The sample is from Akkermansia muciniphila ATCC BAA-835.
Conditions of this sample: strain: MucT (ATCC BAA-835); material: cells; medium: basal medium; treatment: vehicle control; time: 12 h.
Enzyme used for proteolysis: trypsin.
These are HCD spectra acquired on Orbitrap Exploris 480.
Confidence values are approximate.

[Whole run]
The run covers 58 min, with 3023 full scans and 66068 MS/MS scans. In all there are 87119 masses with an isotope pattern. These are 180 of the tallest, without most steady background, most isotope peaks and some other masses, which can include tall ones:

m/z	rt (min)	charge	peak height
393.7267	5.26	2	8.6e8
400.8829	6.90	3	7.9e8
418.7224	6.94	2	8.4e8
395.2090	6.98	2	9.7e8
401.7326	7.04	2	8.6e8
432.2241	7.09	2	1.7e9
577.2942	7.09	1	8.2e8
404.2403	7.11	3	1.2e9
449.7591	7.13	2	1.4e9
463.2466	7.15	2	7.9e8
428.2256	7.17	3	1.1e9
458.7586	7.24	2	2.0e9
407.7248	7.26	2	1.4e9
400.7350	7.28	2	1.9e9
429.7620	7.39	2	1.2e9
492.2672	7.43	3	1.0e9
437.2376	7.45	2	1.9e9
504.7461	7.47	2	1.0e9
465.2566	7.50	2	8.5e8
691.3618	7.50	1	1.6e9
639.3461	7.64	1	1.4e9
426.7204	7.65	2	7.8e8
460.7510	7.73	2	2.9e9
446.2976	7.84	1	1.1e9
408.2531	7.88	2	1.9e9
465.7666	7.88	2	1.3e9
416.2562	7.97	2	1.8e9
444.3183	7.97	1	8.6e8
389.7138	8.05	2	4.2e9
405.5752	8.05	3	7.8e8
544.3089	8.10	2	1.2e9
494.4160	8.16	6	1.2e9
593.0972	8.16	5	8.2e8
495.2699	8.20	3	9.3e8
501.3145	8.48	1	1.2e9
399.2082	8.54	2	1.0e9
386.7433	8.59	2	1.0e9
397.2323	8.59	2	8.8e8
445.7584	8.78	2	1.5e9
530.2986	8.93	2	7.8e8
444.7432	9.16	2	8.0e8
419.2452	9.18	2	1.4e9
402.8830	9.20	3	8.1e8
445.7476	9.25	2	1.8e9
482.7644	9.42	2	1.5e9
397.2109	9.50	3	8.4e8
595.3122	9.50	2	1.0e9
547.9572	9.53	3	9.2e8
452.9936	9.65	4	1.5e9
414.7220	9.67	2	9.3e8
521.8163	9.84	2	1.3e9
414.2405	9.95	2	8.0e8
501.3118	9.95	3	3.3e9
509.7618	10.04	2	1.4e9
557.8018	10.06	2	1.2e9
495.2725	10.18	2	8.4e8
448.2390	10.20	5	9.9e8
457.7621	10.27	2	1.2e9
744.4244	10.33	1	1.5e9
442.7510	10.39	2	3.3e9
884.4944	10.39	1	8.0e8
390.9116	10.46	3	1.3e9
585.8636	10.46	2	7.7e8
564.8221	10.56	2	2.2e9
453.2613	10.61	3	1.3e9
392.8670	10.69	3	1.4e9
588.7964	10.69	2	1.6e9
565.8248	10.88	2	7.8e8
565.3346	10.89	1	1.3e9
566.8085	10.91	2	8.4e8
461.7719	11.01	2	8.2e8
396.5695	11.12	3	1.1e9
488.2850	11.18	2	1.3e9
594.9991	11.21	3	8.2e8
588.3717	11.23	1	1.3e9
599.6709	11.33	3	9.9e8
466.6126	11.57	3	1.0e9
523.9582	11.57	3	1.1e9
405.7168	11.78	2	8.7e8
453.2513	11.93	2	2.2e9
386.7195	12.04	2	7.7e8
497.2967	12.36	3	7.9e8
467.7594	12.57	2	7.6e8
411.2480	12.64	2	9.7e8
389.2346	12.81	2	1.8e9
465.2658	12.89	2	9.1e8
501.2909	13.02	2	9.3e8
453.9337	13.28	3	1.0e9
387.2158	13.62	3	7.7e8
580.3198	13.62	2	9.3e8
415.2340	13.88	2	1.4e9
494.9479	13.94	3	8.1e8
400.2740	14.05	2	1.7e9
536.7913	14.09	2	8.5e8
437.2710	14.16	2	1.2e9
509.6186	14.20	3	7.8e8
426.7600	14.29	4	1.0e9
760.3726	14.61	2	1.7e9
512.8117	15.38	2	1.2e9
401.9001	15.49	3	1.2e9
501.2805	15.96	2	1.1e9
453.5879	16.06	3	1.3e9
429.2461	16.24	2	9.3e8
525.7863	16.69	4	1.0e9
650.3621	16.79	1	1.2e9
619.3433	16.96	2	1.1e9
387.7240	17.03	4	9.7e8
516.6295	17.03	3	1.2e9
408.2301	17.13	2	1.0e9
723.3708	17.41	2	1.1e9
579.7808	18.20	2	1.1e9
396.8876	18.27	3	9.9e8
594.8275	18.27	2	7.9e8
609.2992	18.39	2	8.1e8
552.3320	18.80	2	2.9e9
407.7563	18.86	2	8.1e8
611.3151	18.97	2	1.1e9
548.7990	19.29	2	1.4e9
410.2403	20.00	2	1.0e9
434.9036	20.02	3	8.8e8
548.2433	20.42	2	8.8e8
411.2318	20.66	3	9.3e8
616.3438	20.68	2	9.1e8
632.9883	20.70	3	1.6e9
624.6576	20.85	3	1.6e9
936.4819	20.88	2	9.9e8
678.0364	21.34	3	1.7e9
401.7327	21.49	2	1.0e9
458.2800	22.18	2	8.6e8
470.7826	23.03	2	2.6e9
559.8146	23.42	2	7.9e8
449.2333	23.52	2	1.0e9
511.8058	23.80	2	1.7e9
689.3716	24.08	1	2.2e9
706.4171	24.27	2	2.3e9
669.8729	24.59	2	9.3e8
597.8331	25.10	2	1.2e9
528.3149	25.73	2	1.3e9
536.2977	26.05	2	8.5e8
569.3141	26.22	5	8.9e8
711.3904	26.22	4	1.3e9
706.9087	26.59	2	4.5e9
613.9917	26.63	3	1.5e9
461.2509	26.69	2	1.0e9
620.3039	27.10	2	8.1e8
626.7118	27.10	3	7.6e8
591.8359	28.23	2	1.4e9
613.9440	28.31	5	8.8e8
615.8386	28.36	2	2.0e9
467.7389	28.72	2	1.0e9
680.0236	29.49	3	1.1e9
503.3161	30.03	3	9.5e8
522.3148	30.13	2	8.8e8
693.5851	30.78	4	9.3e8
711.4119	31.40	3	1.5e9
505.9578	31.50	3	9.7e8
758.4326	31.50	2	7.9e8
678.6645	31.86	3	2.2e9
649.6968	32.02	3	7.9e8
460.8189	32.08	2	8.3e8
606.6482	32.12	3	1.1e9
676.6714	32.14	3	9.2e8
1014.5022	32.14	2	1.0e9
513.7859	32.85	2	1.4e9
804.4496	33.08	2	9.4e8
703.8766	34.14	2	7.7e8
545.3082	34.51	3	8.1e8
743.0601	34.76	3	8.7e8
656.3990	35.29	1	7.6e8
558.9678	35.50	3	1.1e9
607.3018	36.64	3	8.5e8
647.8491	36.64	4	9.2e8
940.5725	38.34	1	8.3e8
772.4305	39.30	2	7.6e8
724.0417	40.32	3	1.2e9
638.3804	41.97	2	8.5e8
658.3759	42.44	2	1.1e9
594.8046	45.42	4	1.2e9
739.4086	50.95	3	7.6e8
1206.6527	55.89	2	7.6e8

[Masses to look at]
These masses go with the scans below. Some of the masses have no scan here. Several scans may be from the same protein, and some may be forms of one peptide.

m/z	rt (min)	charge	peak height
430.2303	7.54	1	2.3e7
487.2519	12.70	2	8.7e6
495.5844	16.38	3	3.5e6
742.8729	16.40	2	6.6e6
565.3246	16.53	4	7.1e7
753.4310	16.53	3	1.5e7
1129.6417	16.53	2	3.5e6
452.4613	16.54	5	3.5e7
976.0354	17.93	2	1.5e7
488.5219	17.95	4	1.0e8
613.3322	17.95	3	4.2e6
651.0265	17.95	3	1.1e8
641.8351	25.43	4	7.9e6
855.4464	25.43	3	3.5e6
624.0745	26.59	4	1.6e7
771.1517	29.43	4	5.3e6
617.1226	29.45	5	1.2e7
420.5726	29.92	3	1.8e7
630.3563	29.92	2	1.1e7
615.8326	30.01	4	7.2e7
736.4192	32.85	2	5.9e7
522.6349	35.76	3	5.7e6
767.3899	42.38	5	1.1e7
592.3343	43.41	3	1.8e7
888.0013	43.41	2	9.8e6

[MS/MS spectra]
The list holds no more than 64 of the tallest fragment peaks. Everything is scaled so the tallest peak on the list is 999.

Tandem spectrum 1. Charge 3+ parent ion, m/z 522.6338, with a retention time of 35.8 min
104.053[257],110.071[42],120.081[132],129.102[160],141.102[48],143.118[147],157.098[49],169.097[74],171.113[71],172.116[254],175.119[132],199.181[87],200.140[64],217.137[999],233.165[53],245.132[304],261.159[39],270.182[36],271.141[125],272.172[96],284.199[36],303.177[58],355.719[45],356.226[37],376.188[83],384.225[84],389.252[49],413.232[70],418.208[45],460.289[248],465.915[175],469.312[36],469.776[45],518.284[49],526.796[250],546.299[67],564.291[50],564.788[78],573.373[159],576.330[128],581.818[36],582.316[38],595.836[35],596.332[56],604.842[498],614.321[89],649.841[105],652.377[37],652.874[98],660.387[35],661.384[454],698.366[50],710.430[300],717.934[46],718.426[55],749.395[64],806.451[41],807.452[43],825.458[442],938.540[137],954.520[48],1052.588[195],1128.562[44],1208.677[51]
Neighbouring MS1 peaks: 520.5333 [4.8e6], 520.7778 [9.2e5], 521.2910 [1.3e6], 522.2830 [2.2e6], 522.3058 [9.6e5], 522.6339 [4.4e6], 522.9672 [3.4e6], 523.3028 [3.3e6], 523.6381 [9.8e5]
Possible identities:
#1 MLLGVNIDHIATLR: near certain, 99%
Protein: Pyridoxine 5'-phosphate synthase (pdxJ, B2URE7)
Fragment matches: 217.137: a2, 604.842: y11^2+, 661.384: y12^2+, 825.458: y7, 245.132: b2, 710.430: y6, 104.053: imm(M), 526.796: y9^2+, 460.289: y4, 1052.588: y9, 129.102: internal GV-CO, 573.373: y5, 143.118: internal LG-CO, 938.540: y8, 175.119: y1, 576.330: y10^2+, 271.141: internal GVN, 652.874: y12-NH3^2+, 384.225: internal LGVN, 171.113: internal LG, 413.232: y7^2+, 596.332: y11-NH3^2+, 1208.677: y11, 389.252: y3, 157.098: internal GV, 518.284: y9-NH3^2+, 355.719: y6^2+, 469.776: y8^2+, 807.452: y7-H2O, 110.071: imm(H), 652.377: y12-H2O^2+, 284.199: internal LLG, 270.182: internal LGV, 595.836: y11-H2O^2+

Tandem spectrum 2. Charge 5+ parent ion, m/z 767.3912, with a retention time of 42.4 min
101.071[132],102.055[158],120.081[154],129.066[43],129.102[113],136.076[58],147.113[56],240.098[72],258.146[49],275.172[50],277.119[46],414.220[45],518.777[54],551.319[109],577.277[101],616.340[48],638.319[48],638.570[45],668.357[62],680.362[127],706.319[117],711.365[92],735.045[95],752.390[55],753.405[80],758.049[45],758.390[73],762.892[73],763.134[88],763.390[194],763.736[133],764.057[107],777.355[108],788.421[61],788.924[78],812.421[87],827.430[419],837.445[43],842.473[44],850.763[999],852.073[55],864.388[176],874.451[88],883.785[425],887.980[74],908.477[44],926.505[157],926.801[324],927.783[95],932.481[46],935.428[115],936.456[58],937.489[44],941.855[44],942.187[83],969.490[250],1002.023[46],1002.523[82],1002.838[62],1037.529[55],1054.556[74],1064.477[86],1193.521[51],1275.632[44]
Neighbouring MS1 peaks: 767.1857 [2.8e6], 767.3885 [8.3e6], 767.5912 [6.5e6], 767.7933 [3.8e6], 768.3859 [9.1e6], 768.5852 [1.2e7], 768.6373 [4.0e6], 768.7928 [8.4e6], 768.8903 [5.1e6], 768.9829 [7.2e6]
Possible identities: no confident match

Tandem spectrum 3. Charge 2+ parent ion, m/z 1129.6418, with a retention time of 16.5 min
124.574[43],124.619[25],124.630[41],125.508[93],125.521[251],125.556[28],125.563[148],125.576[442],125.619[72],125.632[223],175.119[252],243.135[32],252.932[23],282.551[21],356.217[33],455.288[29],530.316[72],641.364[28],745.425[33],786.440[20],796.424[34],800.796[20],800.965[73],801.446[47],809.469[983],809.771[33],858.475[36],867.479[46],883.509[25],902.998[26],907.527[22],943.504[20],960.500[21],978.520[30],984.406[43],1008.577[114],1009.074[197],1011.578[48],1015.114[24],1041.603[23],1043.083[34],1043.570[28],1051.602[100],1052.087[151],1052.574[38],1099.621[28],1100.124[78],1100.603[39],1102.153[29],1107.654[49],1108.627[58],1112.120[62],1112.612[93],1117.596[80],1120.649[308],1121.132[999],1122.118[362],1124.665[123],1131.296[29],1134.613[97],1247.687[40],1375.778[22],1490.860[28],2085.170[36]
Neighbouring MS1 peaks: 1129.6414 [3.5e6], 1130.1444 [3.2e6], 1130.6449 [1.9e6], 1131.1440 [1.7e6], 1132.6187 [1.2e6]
Possible identities:
#1 LEIVADKNKIPLQHEAAGRR: near certain, 99%
Protein: Peptidase M42 family protein (Amuc_0537, B2UP05)
Fragment matches: 1121.132: prec-NH3^2+, 809.469: y14^2+, 1120.649: prec-H2O^2+, 175.119: y1, 1009.074: y18^2+ 13C, 1124.665: b10, 1008.577: y18^2+, 1134.613: y10, 1117.596: y10-NH3, 800.965: y14-NH3^2+, 530.316: y5, 1107.654: b10-NH3, 1011.578: b9, 1247.687: y11, 858.475: y15-NH3^2+, 796.424: y7, 745.425: y13^2+, 356.217: b3, 243.135: b2, 455.288: b4, 1375.778: y12, 943.504: y17-NH3^2+

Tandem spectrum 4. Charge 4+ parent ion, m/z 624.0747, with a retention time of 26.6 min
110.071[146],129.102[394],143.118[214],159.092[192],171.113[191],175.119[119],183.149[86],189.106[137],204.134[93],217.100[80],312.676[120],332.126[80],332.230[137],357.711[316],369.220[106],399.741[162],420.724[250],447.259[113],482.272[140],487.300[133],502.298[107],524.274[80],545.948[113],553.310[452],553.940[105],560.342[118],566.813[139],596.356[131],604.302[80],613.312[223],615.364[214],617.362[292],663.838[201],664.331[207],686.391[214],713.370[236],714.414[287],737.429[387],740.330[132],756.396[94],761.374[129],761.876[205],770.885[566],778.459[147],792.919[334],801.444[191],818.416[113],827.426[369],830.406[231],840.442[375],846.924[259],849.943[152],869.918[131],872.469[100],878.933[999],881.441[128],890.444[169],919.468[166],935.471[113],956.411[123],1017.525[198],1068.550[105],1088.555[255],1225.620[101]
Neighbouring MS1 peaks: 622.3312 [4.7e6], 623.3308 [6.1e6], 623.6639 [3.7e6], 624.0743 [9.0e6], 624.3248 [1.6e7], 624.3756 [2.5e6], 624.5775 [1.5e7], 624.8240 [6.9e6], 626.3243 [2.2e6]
Possible identities:
#1 LRPDAAICIDVTHATDSPGLDKGK: near certain, 99%
Protein: Peptidase M42 family protein (Amuc_0537, B2UP05)
Fragment matches: 878.933: y17^2+, 770.885: y15^2+, 553.310: b5, 129.102: y1-H2O, 737.429: b7, 840.442: b8, 827.426: y16^2+, 357.711: y7^2+, 617.362: y6, 714.414: y7, 846.924: b16^2+, 1088.555: y11, 420.724: b8^2+, 713.370: y14^2+, 613.312: y12^2+, 143.118: internal GL-CO, 761.876: y15-H2O^2+, 663.838: y13^2+, 1017.525: y10, 171.113: internal GL, 801.444: y8, 890.444: b17^2+, 110.071: imm(H), 482.272: b4, 189.106: internal IC-CO, 332.230: y3, 869.918: y17-H2O^2+, 881.441: b17-H2O^2+, 312.676: b6^2+, 175.119: b3-H2O^2+, 560.342: y5, 818.416: y16-H2O^2+, 935.471: y18^2+, 447.259: y4, 369.220: b7^2+, 1068.550: b10, 1225.620: y12, 204.134: y2, 332.126: internal CID, 217.100: internal IC, 604.302: y12-H2O^2+

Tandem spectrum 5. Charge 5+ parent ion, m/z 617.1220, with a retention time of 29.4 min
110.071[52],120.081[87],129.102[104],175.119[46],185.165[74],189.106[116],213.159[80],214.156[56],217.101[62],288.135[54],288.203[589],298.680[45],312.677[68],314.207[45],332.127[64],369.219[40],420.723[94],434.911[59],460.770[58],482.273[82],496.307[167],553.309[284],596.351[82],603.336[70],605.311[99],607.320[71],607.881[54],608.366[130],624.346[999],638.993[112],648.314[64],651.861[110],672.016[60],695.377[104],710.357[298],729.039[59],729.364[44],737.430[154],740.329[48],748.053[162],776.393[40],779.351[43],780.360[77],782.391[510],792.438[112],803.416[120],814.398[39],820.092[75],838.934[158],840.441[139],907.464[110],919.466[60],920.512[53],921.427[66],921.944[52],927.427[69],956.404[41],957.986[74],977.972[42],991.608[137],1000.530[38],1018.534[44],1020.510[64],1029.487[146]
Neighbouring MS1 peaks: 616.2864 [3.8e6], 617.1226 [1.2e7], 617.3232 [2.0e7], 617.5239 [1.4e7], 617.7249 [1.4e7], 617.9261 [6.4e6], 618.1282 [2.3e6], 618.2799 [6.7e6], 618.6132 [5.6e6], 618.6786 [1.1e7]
Against scan 4, the neutral mass is about 588.30 Da heavier. The peaks in common include that scan's b4, b5, b6^2+, b7, b7^2+, b8 and b8^2+. Shifted by that mass, divided by the ion's charge: that scan's y2 to 792.438 (y7 here), y7^2+ to 651.861 (y12^2+ here), y12^2+ to 907.464 (y17^2+ here), y13^2+ to 957.986 (y18^2+ here).
Possible identities:
#1 LRPDAAICIDVTHATDSPGLDKGKFGDIR: near certain, 99%
Protein: Peptidase M42 family protein (Amuc_0537, B2UP05)
Fragment matches: 624.346: b6, 288.203: y2, 782.391: y22^3+, 710.357: y20^3+, 553.309: b5, 748.053: y21^3+, 838.934: y16^2+, 737.430: b7, 840.441: b8, 803.416: y15^2+, 189.106: internal IC-CO, 792.438: y7, 638.993: y18^3+, 907.464: y17^2+, 651.861: y12^2+, 695.377: y13^2+, 605.311: y17^3+, 420.723: b8^2+, 120.081: imm(F), 596.351: a6, 482.273: b4, 820.092: y23^3+, 957.986: y18^2+, 607.320: y5, 603.336: y11^2+, 312.677: b6^2+, 332.127: internal CID, 217.101: internal IC, 672.016: y19^3+, 434.911: y12^3+, 460.770: y8^2+, 288.135: internal AIC, 110.071: imm(H), 175.119: y1, 1018.534: y9-NH3, 369.219: b7^2+

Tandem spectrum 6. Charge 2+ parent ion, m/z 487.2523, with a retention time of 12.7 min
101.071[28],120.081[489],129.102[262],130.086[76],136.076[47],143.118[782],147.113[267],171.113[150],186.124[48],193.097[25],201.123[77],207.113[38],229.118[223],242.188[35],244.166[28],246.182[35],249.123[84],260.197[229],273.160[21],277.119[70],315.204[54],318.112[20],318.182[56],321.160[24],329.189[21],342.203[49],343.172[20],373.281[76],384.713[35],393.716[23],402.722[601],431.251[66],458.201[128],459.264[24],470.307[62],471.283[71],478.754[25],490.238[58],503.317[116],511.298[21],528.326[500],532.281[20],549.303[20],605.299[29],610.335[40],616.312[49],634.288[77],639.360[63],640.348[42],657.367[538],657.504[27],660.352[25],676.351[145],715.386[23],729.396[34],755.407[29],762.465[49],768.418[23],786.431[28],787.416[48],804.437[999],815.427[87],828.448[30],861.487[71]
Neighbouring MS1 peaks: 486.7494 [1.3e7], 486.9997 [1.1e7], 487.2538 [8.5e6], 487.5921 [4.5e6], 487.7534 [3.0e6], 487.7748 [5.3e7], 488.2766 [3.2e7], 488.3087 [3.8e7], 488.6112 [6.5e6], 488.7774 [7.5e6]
Possible identities: no peptide assigned
A peptide near this m/z would explain some peaks: GIFEGRPAK/2 at m/z 487.78, with 147.113: y1, 171.113: b2, 315.204: y3, 318.182: b3, 528.326: y5, 657.367: y6, 804.437: y7

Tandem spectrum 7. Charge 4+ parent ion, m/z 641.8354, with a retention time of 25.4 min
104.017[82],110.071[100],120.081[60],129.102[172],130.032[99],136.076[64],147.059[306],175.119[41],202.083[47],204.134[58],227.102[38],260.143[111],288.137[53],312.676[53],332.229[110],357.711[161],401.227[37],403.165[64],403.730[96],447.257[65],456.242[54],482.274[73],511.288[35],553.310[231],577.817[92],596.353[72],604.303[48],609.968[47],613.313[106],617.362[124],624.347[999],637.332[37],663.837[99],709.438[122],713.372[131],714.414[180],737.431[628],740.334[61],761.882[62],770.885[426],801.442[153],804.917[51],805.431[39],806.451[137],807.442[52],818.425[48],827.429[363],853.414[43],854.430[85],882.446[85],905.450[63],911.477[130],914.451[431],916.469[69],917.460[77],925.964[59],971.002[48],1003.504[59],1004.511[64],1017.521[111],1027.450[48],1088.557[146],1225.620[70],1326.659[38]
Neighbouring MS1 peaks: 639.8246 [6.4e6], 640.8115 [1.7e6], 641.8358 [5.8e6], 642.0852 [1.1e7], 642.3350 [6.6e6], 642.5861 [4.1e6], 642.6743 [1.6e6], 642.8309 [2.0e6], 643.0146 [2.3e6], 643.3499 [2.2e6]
Relative to scan 4, this peptide measures about 71.04 Da heavier. The peaks in common include that scan's y10, y11, y12, y12^2+, y13^2+, y14^2+, y15^2+ and y16^2+. Shifted by that mass, divided by the ion's charge: that scan's b8 to 911.477, b8^2+ to 456.242, b16^2+ to 882.446, b17^2+ to 925.964, y17^2+ to 914.451.
Possible identities:
#1 LRPDAAIC[Propionamide]IDVTHATDSPGLDKGK: very likely, 90%
Protein: Peptidase M42 family protein (Amuc_0537, B2UP05)
Fragment matches: 624.347: b6, 737.431: b7, 914.451: y17^2+, 770.885: y15^2+, 827.429: y16^2+, 553.310: b5, 714.414: y7, 129.102: y1-H2O, 357.711: y7^2+, 801.442: y8, 1088.557: y11, 713.372: y14^2+, 911.477: b8, 617.362: y6, 709.438: a7, 1017.521: y10, 260.143: internal IC[Propionamide]-CO, 332.229: y3, 613.313: y12^2+, 110.071: imm(H), 663.837: y13^2+, 882.446: b16^2+, 482.274: b4, 596.353: a6, 1225.620: y12, 916.469: y9, 447.257: y4, 403.165: internal C[Propionamide]ID, 905.450: y17-H2O^2+, 761.882: y15-H2O^2+, 925.964: b17^2+, 204.134: y2, 456.242: b8^2+, 312.676: b6^2+, 288.137: internal IC[Propionamide], 818.425: y16-H2O^2+, 604.303: y12-H2O^2+, 609.968: y17^3+, 175.119: b3-H2O^2+, 1326.659: y13, 637.332: prec-H2O^4+, 401.227: y8^2+, 511.288: internal PGLDK

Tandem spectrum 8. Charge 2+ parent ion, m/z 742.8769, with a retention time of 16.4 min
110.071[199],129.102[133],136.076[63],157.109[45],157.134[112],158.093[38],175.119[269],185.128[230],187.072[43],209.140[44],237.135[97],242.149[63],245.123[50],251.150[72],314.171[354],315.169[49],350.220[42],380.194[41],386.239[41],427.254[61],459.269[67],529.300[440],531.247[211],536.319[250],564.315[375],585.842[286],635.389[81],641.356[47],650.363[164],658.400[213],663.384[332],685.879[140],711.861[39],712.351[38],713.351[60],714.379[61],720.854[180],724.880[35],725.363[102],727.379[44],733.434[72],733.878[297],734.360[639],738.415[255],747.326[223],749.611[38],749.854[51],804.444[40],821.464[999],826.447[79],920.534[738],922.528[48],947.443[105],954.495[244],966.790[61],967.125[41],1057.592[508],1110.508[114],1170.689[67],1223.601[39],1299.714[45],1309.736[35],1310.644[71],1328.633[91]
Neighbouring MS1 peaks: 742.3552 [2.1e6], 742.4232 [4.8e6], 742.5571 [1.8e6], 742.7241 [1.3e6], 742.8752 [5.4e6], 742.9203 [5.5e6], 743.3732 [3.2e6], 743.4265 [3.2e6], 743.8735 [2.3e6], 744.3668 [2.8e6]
Possible identities:
#1 RTGTDTDSIYISR: very likely, 90%
Protein: Peptidase M42 family protein (Amuc_0537, B2UP05)
Fragment matches: 734.360: prec-NH3^2+, 175.119: y1, 738.415: y6, 954.495: y8, 747.326: b7, 1110.508: b10, 947.443: b9, 1328.633: y12, 136.076: imm(Y), 245.123: y2-NH3, 157.109: y1-H2O, 1223.601: b11, 158.093: y1-NH3
Probable second peptide in the scan: LAELHVYKANAVR/2 at m/z 742.42, with 185.128: b2, 314.171: b3, 427.254: b4, 459.269: y4, 564.315: b5, 658.400: y6, 663.384: b6, 821.464: y7, 826.447: b7, 920.534: y8, 1057.592: y9, 1299.714: y11, 1309.736: b12

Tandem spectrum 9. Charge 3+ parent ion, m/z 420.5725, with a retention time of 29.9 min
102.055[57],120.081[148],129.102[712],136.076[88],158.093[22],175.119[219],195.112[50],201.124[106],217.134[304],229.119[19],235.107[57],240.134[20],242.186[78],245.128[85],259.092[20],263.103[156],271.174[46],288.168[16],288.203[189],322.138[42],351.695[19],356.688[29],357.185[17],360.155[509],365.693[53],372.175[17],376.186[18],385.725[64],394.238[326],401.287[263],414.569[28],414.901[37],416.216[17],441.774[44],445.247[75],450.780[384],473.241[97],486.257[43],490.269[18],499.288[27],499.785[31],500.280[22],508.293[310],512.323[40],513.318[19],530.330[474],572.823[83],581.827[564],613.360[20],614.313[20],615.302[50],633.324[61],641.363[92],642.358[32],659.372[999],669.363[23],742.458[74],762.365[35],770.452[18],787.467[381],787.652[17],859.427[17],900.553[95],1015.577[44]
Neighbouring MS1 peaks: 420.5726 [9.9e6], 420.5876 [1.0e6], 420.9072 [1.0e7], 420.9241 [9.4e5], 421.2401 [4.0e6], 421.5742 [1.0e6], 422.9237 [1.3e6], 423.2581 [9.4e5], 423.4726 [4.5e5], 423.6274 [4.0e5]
Possible identities:
#1 PFDLKEEILR: near certain, 99%
Protein: Quinolinate synthase (Amuc_2150, B2UPT0)
Fragment matches: 659.372: y5, 581.827: y9^2+, 360.155: b3, 530.330: y4, 450.780: y7^2+, 787.467: y6, 394.238: y6^2+, 508.293: y8^2+, 217.134: a2, 401.287: y3, 175.119: y1, 288.203: y2, 263.103: internal FD, 120.081: imm(F), 201.124: internal DL-CO, 473.241: b4, 900.553: y7, 641.363: y5-H2O, 245.128: b2, 572.823: y9-H2O^2+, 242.186: internal LK, 445.247: a4, 385.725: y6-NH3^2+, 235.107: internal FD-CO, 102.055: imm(E), 365.693: b6^2+, 271.174: y2-NH3, 441.774: y7-H2O^2+, 1015.577: y8, 486.257: internal DLKE, 512.323: y4-H2O, 414.901: prec-H2O^3+ 13C, 499.785: y8-NH3^2+, 356.688: b6-H2O^2+, 414.569: prec-H2O^3+, 499.288: y8-H2O^2+, 158.093: y1-NH3, 259.092: internal EE, 229.119: internal DL, 376.186: internal FDL, 859.427: b7, 372.175: internal EEI

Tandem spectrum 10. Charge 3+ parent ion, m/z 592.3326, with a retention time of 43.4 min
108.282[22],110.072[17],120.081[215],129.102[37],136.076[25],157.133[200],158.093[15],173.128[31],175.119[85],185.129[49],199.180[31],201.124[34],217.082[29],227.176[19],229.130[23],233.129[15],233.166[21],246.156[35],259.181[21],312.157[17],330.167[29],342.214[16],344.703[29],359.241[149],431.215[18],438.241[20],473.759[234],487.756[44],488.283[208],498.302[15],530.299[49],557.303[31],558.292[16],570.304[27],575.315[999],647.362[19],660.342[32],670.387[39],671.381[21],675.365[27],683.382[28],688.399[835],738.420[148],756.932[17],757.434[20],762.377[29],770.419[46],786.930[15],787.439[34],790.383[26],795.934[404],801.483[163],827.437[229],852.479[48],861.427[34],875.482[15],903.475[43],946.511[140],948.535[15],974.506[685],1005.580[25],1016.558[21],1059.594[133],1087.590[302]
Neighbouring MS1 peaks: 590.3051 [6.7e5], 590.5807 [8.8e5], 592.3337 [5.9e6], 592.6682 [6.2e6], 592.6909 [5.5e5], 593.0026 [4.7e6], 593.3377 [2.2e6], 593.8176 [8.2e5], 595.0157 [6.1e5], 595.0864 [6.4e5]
Possible identities:
#1 ALDNRLSGFILSEIAR: near certain, 99%
Protein: Peptidase M42 family protein (Amuc_0537, B2UP05)
Fragment matches: 575.315: y5, 688.399: y6, 974.506: b9, 795.934: y14^2+, 1087.590: b10, 827.437: b8, 120.081: imm(F), 488.283: y4, 157.133: a2, 801.483: y7, 359.241: y3, 738.420: y13^2+, 946.511: a9, 1059.594: a10, 175.119: y1, 185.129: b2, 852.479: y15^2+, 770.419: b7, 487.756: b9^2+, 670.387: y6-H2O, 246.156: y2, 201.124: internal LS, 557.303: y5-H2O, 199.180: internal IL-CO, 173.128: internal LS-CO, 217.082: internal SE, 344.703: y6^2+, 330.167: internal LSE, 683.382: b6, 570.304: b5, 1005.580: y9, 229.130: y2-NH3, 227.176: internal IL, 312.157: internal LSE-H2O, 342.214: y3-NH3, 558.292: y5-NH3, 158.093: y1-NH3, 786.930: y14-H2O^2+

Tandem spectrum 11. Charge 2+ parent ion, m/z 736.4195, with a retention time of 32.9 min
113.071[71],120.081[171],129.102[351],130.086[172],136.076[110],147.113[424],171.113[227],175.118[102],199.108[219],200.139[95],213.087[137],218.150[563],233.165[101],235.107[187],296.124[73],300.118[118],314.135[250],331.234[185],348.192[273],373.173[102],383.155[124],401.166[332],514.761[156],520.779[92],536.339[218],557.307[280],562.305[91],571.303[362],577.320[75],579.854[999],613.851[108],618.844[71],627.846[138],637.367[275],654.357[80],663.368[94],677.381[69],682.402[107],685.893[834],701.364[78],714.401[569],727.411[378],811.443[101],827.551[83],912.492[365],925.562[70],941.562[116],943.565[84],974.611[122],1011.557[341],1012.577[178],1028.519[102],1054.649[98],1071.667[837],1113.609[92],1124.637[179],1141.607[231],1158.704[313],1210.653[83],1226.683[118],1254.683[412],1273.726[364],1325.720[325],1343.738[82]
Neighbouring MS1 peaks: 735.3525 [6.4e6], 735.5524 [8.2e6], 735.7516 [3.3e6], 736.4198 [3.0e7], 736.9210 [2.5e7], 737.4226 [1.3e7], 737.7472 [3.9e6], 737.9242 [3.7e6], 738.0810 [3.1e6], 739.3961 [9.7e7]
Possible identities:
#1 SFIIVTESGILHR: very likely, 90%
Protein: Quinolinate synthase (Amuc_2150, B2UPT0)
Fragment matches: 727.411: prec-H2O^2+, 912.492: y8, 1011.557: y9, 348.192: b3, 235.107: b2, 1124.637: y10, 120.081: imm(F), 682.402: y6, 175.118: y1, 811.443: y7
Probable second peptide in the scan: TPDSPFIRNLLAK/2 at m/z 736.42, with 147.113: y1, 199.108: b2, 218.150: y2, 314.135: b3, 331.234: y3, 401.166: b4, 827.551: y7, 974.611: y8, 1028.519: b9, 1071.667: y9, 1141.607: b10, 1158.704: y10, 1254.683: b11, 1273.726: y11, 1325.720: b12

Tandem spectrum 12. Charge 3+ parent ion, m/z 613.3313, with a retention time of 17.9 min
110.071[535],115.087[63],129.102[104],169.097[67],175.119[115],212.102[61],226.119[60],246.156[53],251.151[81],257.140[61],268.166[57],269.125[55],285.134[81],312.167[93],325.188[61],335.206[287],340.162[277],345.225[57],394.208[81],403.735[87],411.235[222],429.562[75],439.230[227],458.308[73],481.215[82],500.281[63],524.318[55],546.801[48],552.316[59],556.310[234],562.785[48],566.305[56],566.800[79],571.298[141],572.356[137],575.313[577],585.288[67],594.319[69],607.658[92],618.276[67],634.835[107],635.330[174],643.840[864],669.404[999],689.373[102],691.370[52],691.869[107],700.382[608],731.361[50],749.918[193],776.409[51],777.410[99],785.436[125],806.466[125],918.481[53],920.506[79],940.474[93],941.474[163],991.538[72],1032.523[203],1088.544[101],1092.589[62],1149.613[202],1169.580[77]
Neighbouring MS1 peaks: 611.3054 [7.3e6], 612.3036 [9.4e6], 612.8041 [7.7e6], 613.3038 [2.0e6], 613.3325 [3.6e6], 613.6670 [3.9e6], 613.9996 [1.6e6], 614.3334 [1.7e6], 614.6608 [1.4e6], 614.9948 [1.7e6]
Possible identities:
#1 GGGPAVIHGTANHPNLVAR: near certain, 99%
Protein: Peptidase M42 family protein (Amuc_0537, B2UP05)
Fragment matches: 669.404: y6, 643.840: y12^2+, 700.382: y13^2+, 575.313: y11^2+, 110.071: imm(H), 335.206: y6^2+, 340.162: b5, 556.310: y16^3+, 439.230: b6, 411.235: a6, 1032.523: b12, 1149.613: y11, 749.918: y14^2+, 635.330: y12-NH3^2+, 572.356: y5, 785.436: y15^2+, 806.466: y7, 175.119: y1, 691.869: y13-NH3^2+, 634.835: y12-H2O^2+, 689.373: b8, 312.167: a5, 607.658: prec-NH3^3+, 403.735: y7^2+, 251.151: internal IH, 920.506: y8, 566.800: y11-NH3^2+, 1169.580: b13, 458.308: y4, 991.538: y9, 169.097: internal PA, 585.288: b13^2+, 1092.589: y10, 212.102: internal PN, 325.188: internal PNL, 226.119: internal GPA, 552.316: b7, 345.225: y3, 268.166: internal PAV, 566.305: y11-H2O^2+, 524.318: a7, 269.125: b4, 246.156: y2, 918.481: b11, 691.370: y13-H2O^2+, 546.801: y10^2+

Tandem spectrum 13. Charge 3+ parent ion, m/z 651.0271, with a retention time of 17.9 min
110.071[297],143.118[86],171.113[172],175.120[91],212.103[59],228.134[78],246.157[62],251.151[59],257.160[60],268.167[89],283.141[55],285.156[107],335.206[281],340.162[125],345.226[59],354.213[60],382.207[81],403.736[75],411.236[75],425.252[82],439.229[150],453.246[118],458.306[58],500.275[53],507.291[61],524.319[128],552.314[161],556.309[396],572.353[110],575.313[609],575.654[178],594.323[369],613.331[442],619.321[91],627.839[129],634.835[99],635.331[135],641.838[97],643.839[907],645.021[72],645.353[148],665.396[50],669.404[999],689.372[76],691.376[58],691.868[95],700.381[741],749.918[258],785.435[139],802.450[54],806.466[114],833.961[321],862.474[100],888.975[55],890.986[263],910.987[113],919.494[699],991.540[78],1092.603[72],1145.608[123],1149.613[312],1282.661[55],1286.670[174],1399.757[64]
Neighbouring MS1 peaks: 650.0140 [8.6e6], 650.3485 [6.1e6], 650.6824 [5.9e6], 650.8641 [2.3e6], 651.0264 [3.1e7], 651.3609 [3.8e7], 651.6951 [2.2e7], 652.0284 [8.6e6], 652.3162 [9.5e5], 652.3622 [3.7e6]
Compared with scan 12, this peptide measures about 113.09 Da heavier. The two peak together, so the shorter may have broken off the longer in the ion source. Recurring here: scan 12's y9, y10, y11, y11^2+, y12^2+, y13^2+, y14^2+ and y15^2+. Moved by the same mass: that scan's b4 to 382.207 (b5 here), b5 to 453.246 (b6 here), b6 to 552.314 (b7 here), b7 to 665.396 (b8 here), b8 to 802.450 (b9 here).
Possible identities:
#1 LGGGPAVIHGTANHPNLVAR: near certain, 99%
Protein: Peptidase M42 family protein (Amuc_0537, B2UP05)
Fragment matches: 669.404: y6, 643.839: y12^2+, 700.381: y13^2+, 919.494: y19^2+, 575.313: y11^2+, 613.331: y19^3+, 594.323: y18^3+, 833.961: y16^2+, 1149.613: y11, 110.071: imm(H), 335.206: y6^2+, 890.986: y18^2+, 749.918: y14^2+, 1286.670: y12, 171.113: b2, 552.314: b7, 645.353: prec-NH3^3+, 785.435: y15^2+, 635.331: y12-NH3^2+, 524.319: a7, 1145.608: b13, 453.246: b6, 806.466: y7, 910.987: y19-NH3^2+, 572.353: y5, 285.156: b4, 862.474: y17^2+, 634.835: y12-H2O^2+, 641.838: b14^2+, 691.868: y13-NH3^2+, 175.120: y1, 268.167: internal PAV, 143.118: a2, 425.252: a6, 382.207: b5, 991.540: y9, 228.134: b3, 403.736: y7^2+, 645.021: prec-H2O^3+, 1092.603: y10, 1399.757: y13, 246.157: y2, 354.213: a5, 257.160: a4, 251.151: internal IH, 212.103: internal PN, 345.226: y3, 691.376: y13-H2O^2+, 458.306: y4, 1282.661: b14, 283.141: internal GGPA, 888.975: b19^2+, 802.450: b9, 665.396: b8

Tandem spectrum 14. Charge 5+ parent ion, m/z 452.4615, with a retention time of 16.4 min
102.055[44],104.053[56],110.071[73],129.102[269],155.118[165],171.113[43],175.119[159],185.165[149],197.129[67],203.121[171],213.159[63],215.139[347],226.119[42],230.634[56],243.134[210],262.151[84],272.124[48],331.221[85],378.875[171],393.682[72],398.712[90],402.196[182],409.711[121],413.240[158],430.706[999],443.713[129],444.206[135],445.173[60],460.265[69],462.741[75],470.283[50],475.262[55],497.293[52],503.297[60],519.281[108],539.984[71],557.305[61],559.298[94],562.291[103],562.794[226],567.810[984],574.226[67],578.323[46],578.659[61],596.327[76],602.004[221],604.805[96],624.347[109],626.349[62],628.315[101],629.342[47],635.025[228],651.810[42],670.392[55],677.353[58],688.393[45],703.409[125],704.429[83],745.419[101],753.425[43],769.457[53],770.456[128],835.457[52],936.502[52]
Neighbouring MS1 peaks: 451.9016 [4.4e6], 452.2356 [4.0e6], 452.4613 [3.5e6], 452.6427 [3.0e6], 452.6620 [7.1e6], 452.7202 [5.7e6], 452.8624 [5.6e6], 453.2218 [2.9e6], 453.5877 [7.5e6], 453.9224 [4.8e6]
The same neutral mass as scan 3, at another charge and at about the same time. The peaks in common include that scan's b2, y1 and y13^2+.
Possible identities:
#1 LEIVADKNKIPLQHEAAGRR: near certain, 99%
Protein: Peptidase M42 family protein (Amuc_0537, B2UP05)
Fragment matches: 567.810: y10^2+, 215.139: a2, 635.025: y17^3+, 602.004: y16^3+, 243.134: b2, 378.875: y10^3+, 175.119: y1, 413.240: internal EIVA, 185.165: internal IV-CO, 624.347: y11^2+, 519.281: y9^2+, 745.419: y13^2+, 559.298: y10-NH3^2+, 398.712: y7^2+, 331.221: y2, 462.741: y8^2+, 110.071: imm(H), 539.984: y14^3+, 213.159: internal IV, 578.659: y15^3+ 13C, 272.124: internal EAA, 578.323: y15^3+, 688.393: y12^2+, 102.055: imm(E), 753.425: prec^3+, 171.113: internal VA

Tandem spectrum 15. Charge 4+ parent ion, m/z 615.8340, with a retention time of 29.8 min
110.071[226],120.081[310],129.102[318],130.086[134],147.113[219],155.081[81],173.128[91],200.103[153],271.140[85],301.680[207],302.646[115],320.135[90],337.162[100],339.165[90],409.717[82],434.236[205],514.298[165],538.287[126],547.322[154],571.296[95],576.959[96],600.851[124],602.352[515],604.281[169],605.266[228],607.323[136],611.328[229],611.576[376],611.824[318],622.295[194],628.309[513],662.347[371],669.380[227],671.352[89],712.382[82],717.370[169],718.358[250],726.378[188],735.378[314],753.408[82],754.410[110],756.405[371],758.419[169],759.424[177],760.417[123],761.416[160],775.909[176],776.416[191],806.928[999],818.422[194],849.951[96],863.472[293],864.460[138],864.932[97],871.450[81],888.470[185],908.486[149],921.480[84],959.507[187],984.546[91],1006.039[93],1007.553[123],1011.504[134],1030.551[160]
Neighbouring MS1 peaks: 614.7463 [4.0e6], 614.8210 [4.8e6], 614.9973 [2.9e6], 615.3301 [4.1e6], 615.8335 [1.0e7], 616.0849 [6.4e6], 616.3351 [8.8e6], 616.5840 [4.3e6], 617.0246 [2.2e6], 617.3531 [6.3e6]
Possible identities: unidentified

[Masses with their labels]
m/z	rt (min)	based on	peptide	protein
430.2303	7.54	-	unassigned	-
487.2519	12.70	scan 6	unassigned	-
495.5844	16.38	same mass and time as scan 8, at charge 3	RTGTDTDSIYISR	Peptidase M42 family protein (B2UP05)
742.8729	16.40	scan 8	RTGTDTDSIYISR	Peptidase M42 family protein (B2UP05)
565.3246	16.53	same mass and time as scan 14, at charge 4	LEIVADKNKIPLQHEAAGRR	Peptidase M42 family protein (B2UP05)
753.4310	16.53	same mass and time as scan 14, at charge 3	LEIVADKNKIPLQHEAAGRR	Peptidase M42 family protein (B2UP05)
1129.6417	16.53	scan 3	LEIVADKNKIPLQHEAAGRR	Peptidase M42 family protein (B2UP05)
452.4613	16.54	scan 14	LEIVADKNKIPLQHEAAGRR	Peptidase M42 family protein (B2UP05)
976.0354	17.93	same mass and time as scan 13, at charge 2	LGGGPAVIHGTANHPNLVAR	Peptidase M42 family protein (B2UP05)
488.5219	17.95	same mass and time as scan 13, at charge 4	LGGGPAVIHGTANHPNLVAR	Peptidase M42 family protein (B2UP05)
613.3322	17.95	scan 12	GGGPAVIHGTANHPNLVAR	Peptidase M42 family protein (B2UP05)
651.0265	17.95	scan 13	LGGGPAVIHGTANHPNLVAR	Peptidase M42 family protein (B2UP05)
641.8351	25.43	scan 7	LRPDAAIC[Propionamide]IDVTHATDSPGLDKGK	Peptidase M42 family protein (B2UP05)
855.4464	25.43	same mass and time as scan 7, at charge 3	LRPDAAIC[Propionamide]IDVTHATDSPGLDKGK	Peptidase M42 family protein (B2UP05)
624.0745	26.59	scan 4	LRPDAAICIDVTHATDSPGLDKGK	Peptidase M42 family protein (B2UP05)
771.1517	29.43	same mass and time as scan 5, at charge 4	LRPDAAICIDVTHATDSPGLDKGKFGDIR	Peptidase M42 family protein (B2UP05)
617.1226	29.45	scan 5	LRPDAAICIDVTHATDSPGLDKGKFGDIR	Peptidase M42 family protein (B2UP05)
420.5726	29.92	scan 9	PFDLKEEILR	Quinolinate synthase (B2UPT0)
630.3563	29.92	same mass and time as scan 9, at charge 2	PFDLKEEILR	Quinolinate synthase (B2UPT0)
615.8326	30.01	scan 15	unassigned	-
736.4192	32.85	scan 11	SFIIVTESGILHR	Quinolinate synthase (B2UPT0)
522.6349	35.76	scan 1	MLLGVNIDHIATLR	pdxJ
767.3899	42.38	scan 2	unassigned	-
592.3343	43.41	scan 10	ALDNRLSGFILSEIAR	Peptidase M42 family protein (B2UP05)
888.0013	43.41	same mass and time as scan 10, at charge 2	ALDNRLSGFILSEIAR	Peptidase M42 family protein (B2UP05)

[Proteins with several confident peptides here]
- Scans 3, 4, 5, 7, 8, 10, 12, 13 and 14: 7 peptides of Peptidase M42 family protein (Amuc_0537, B2UP05). These scans cover residues 178-193 and 228-308 of its 359 residues.
- Scans 9 and 11: 2 peptides of Quinolinate synthase (Amuc_2150, B2UPT0). These scans cover residues 3-12 and 231-243 of its 311 residues.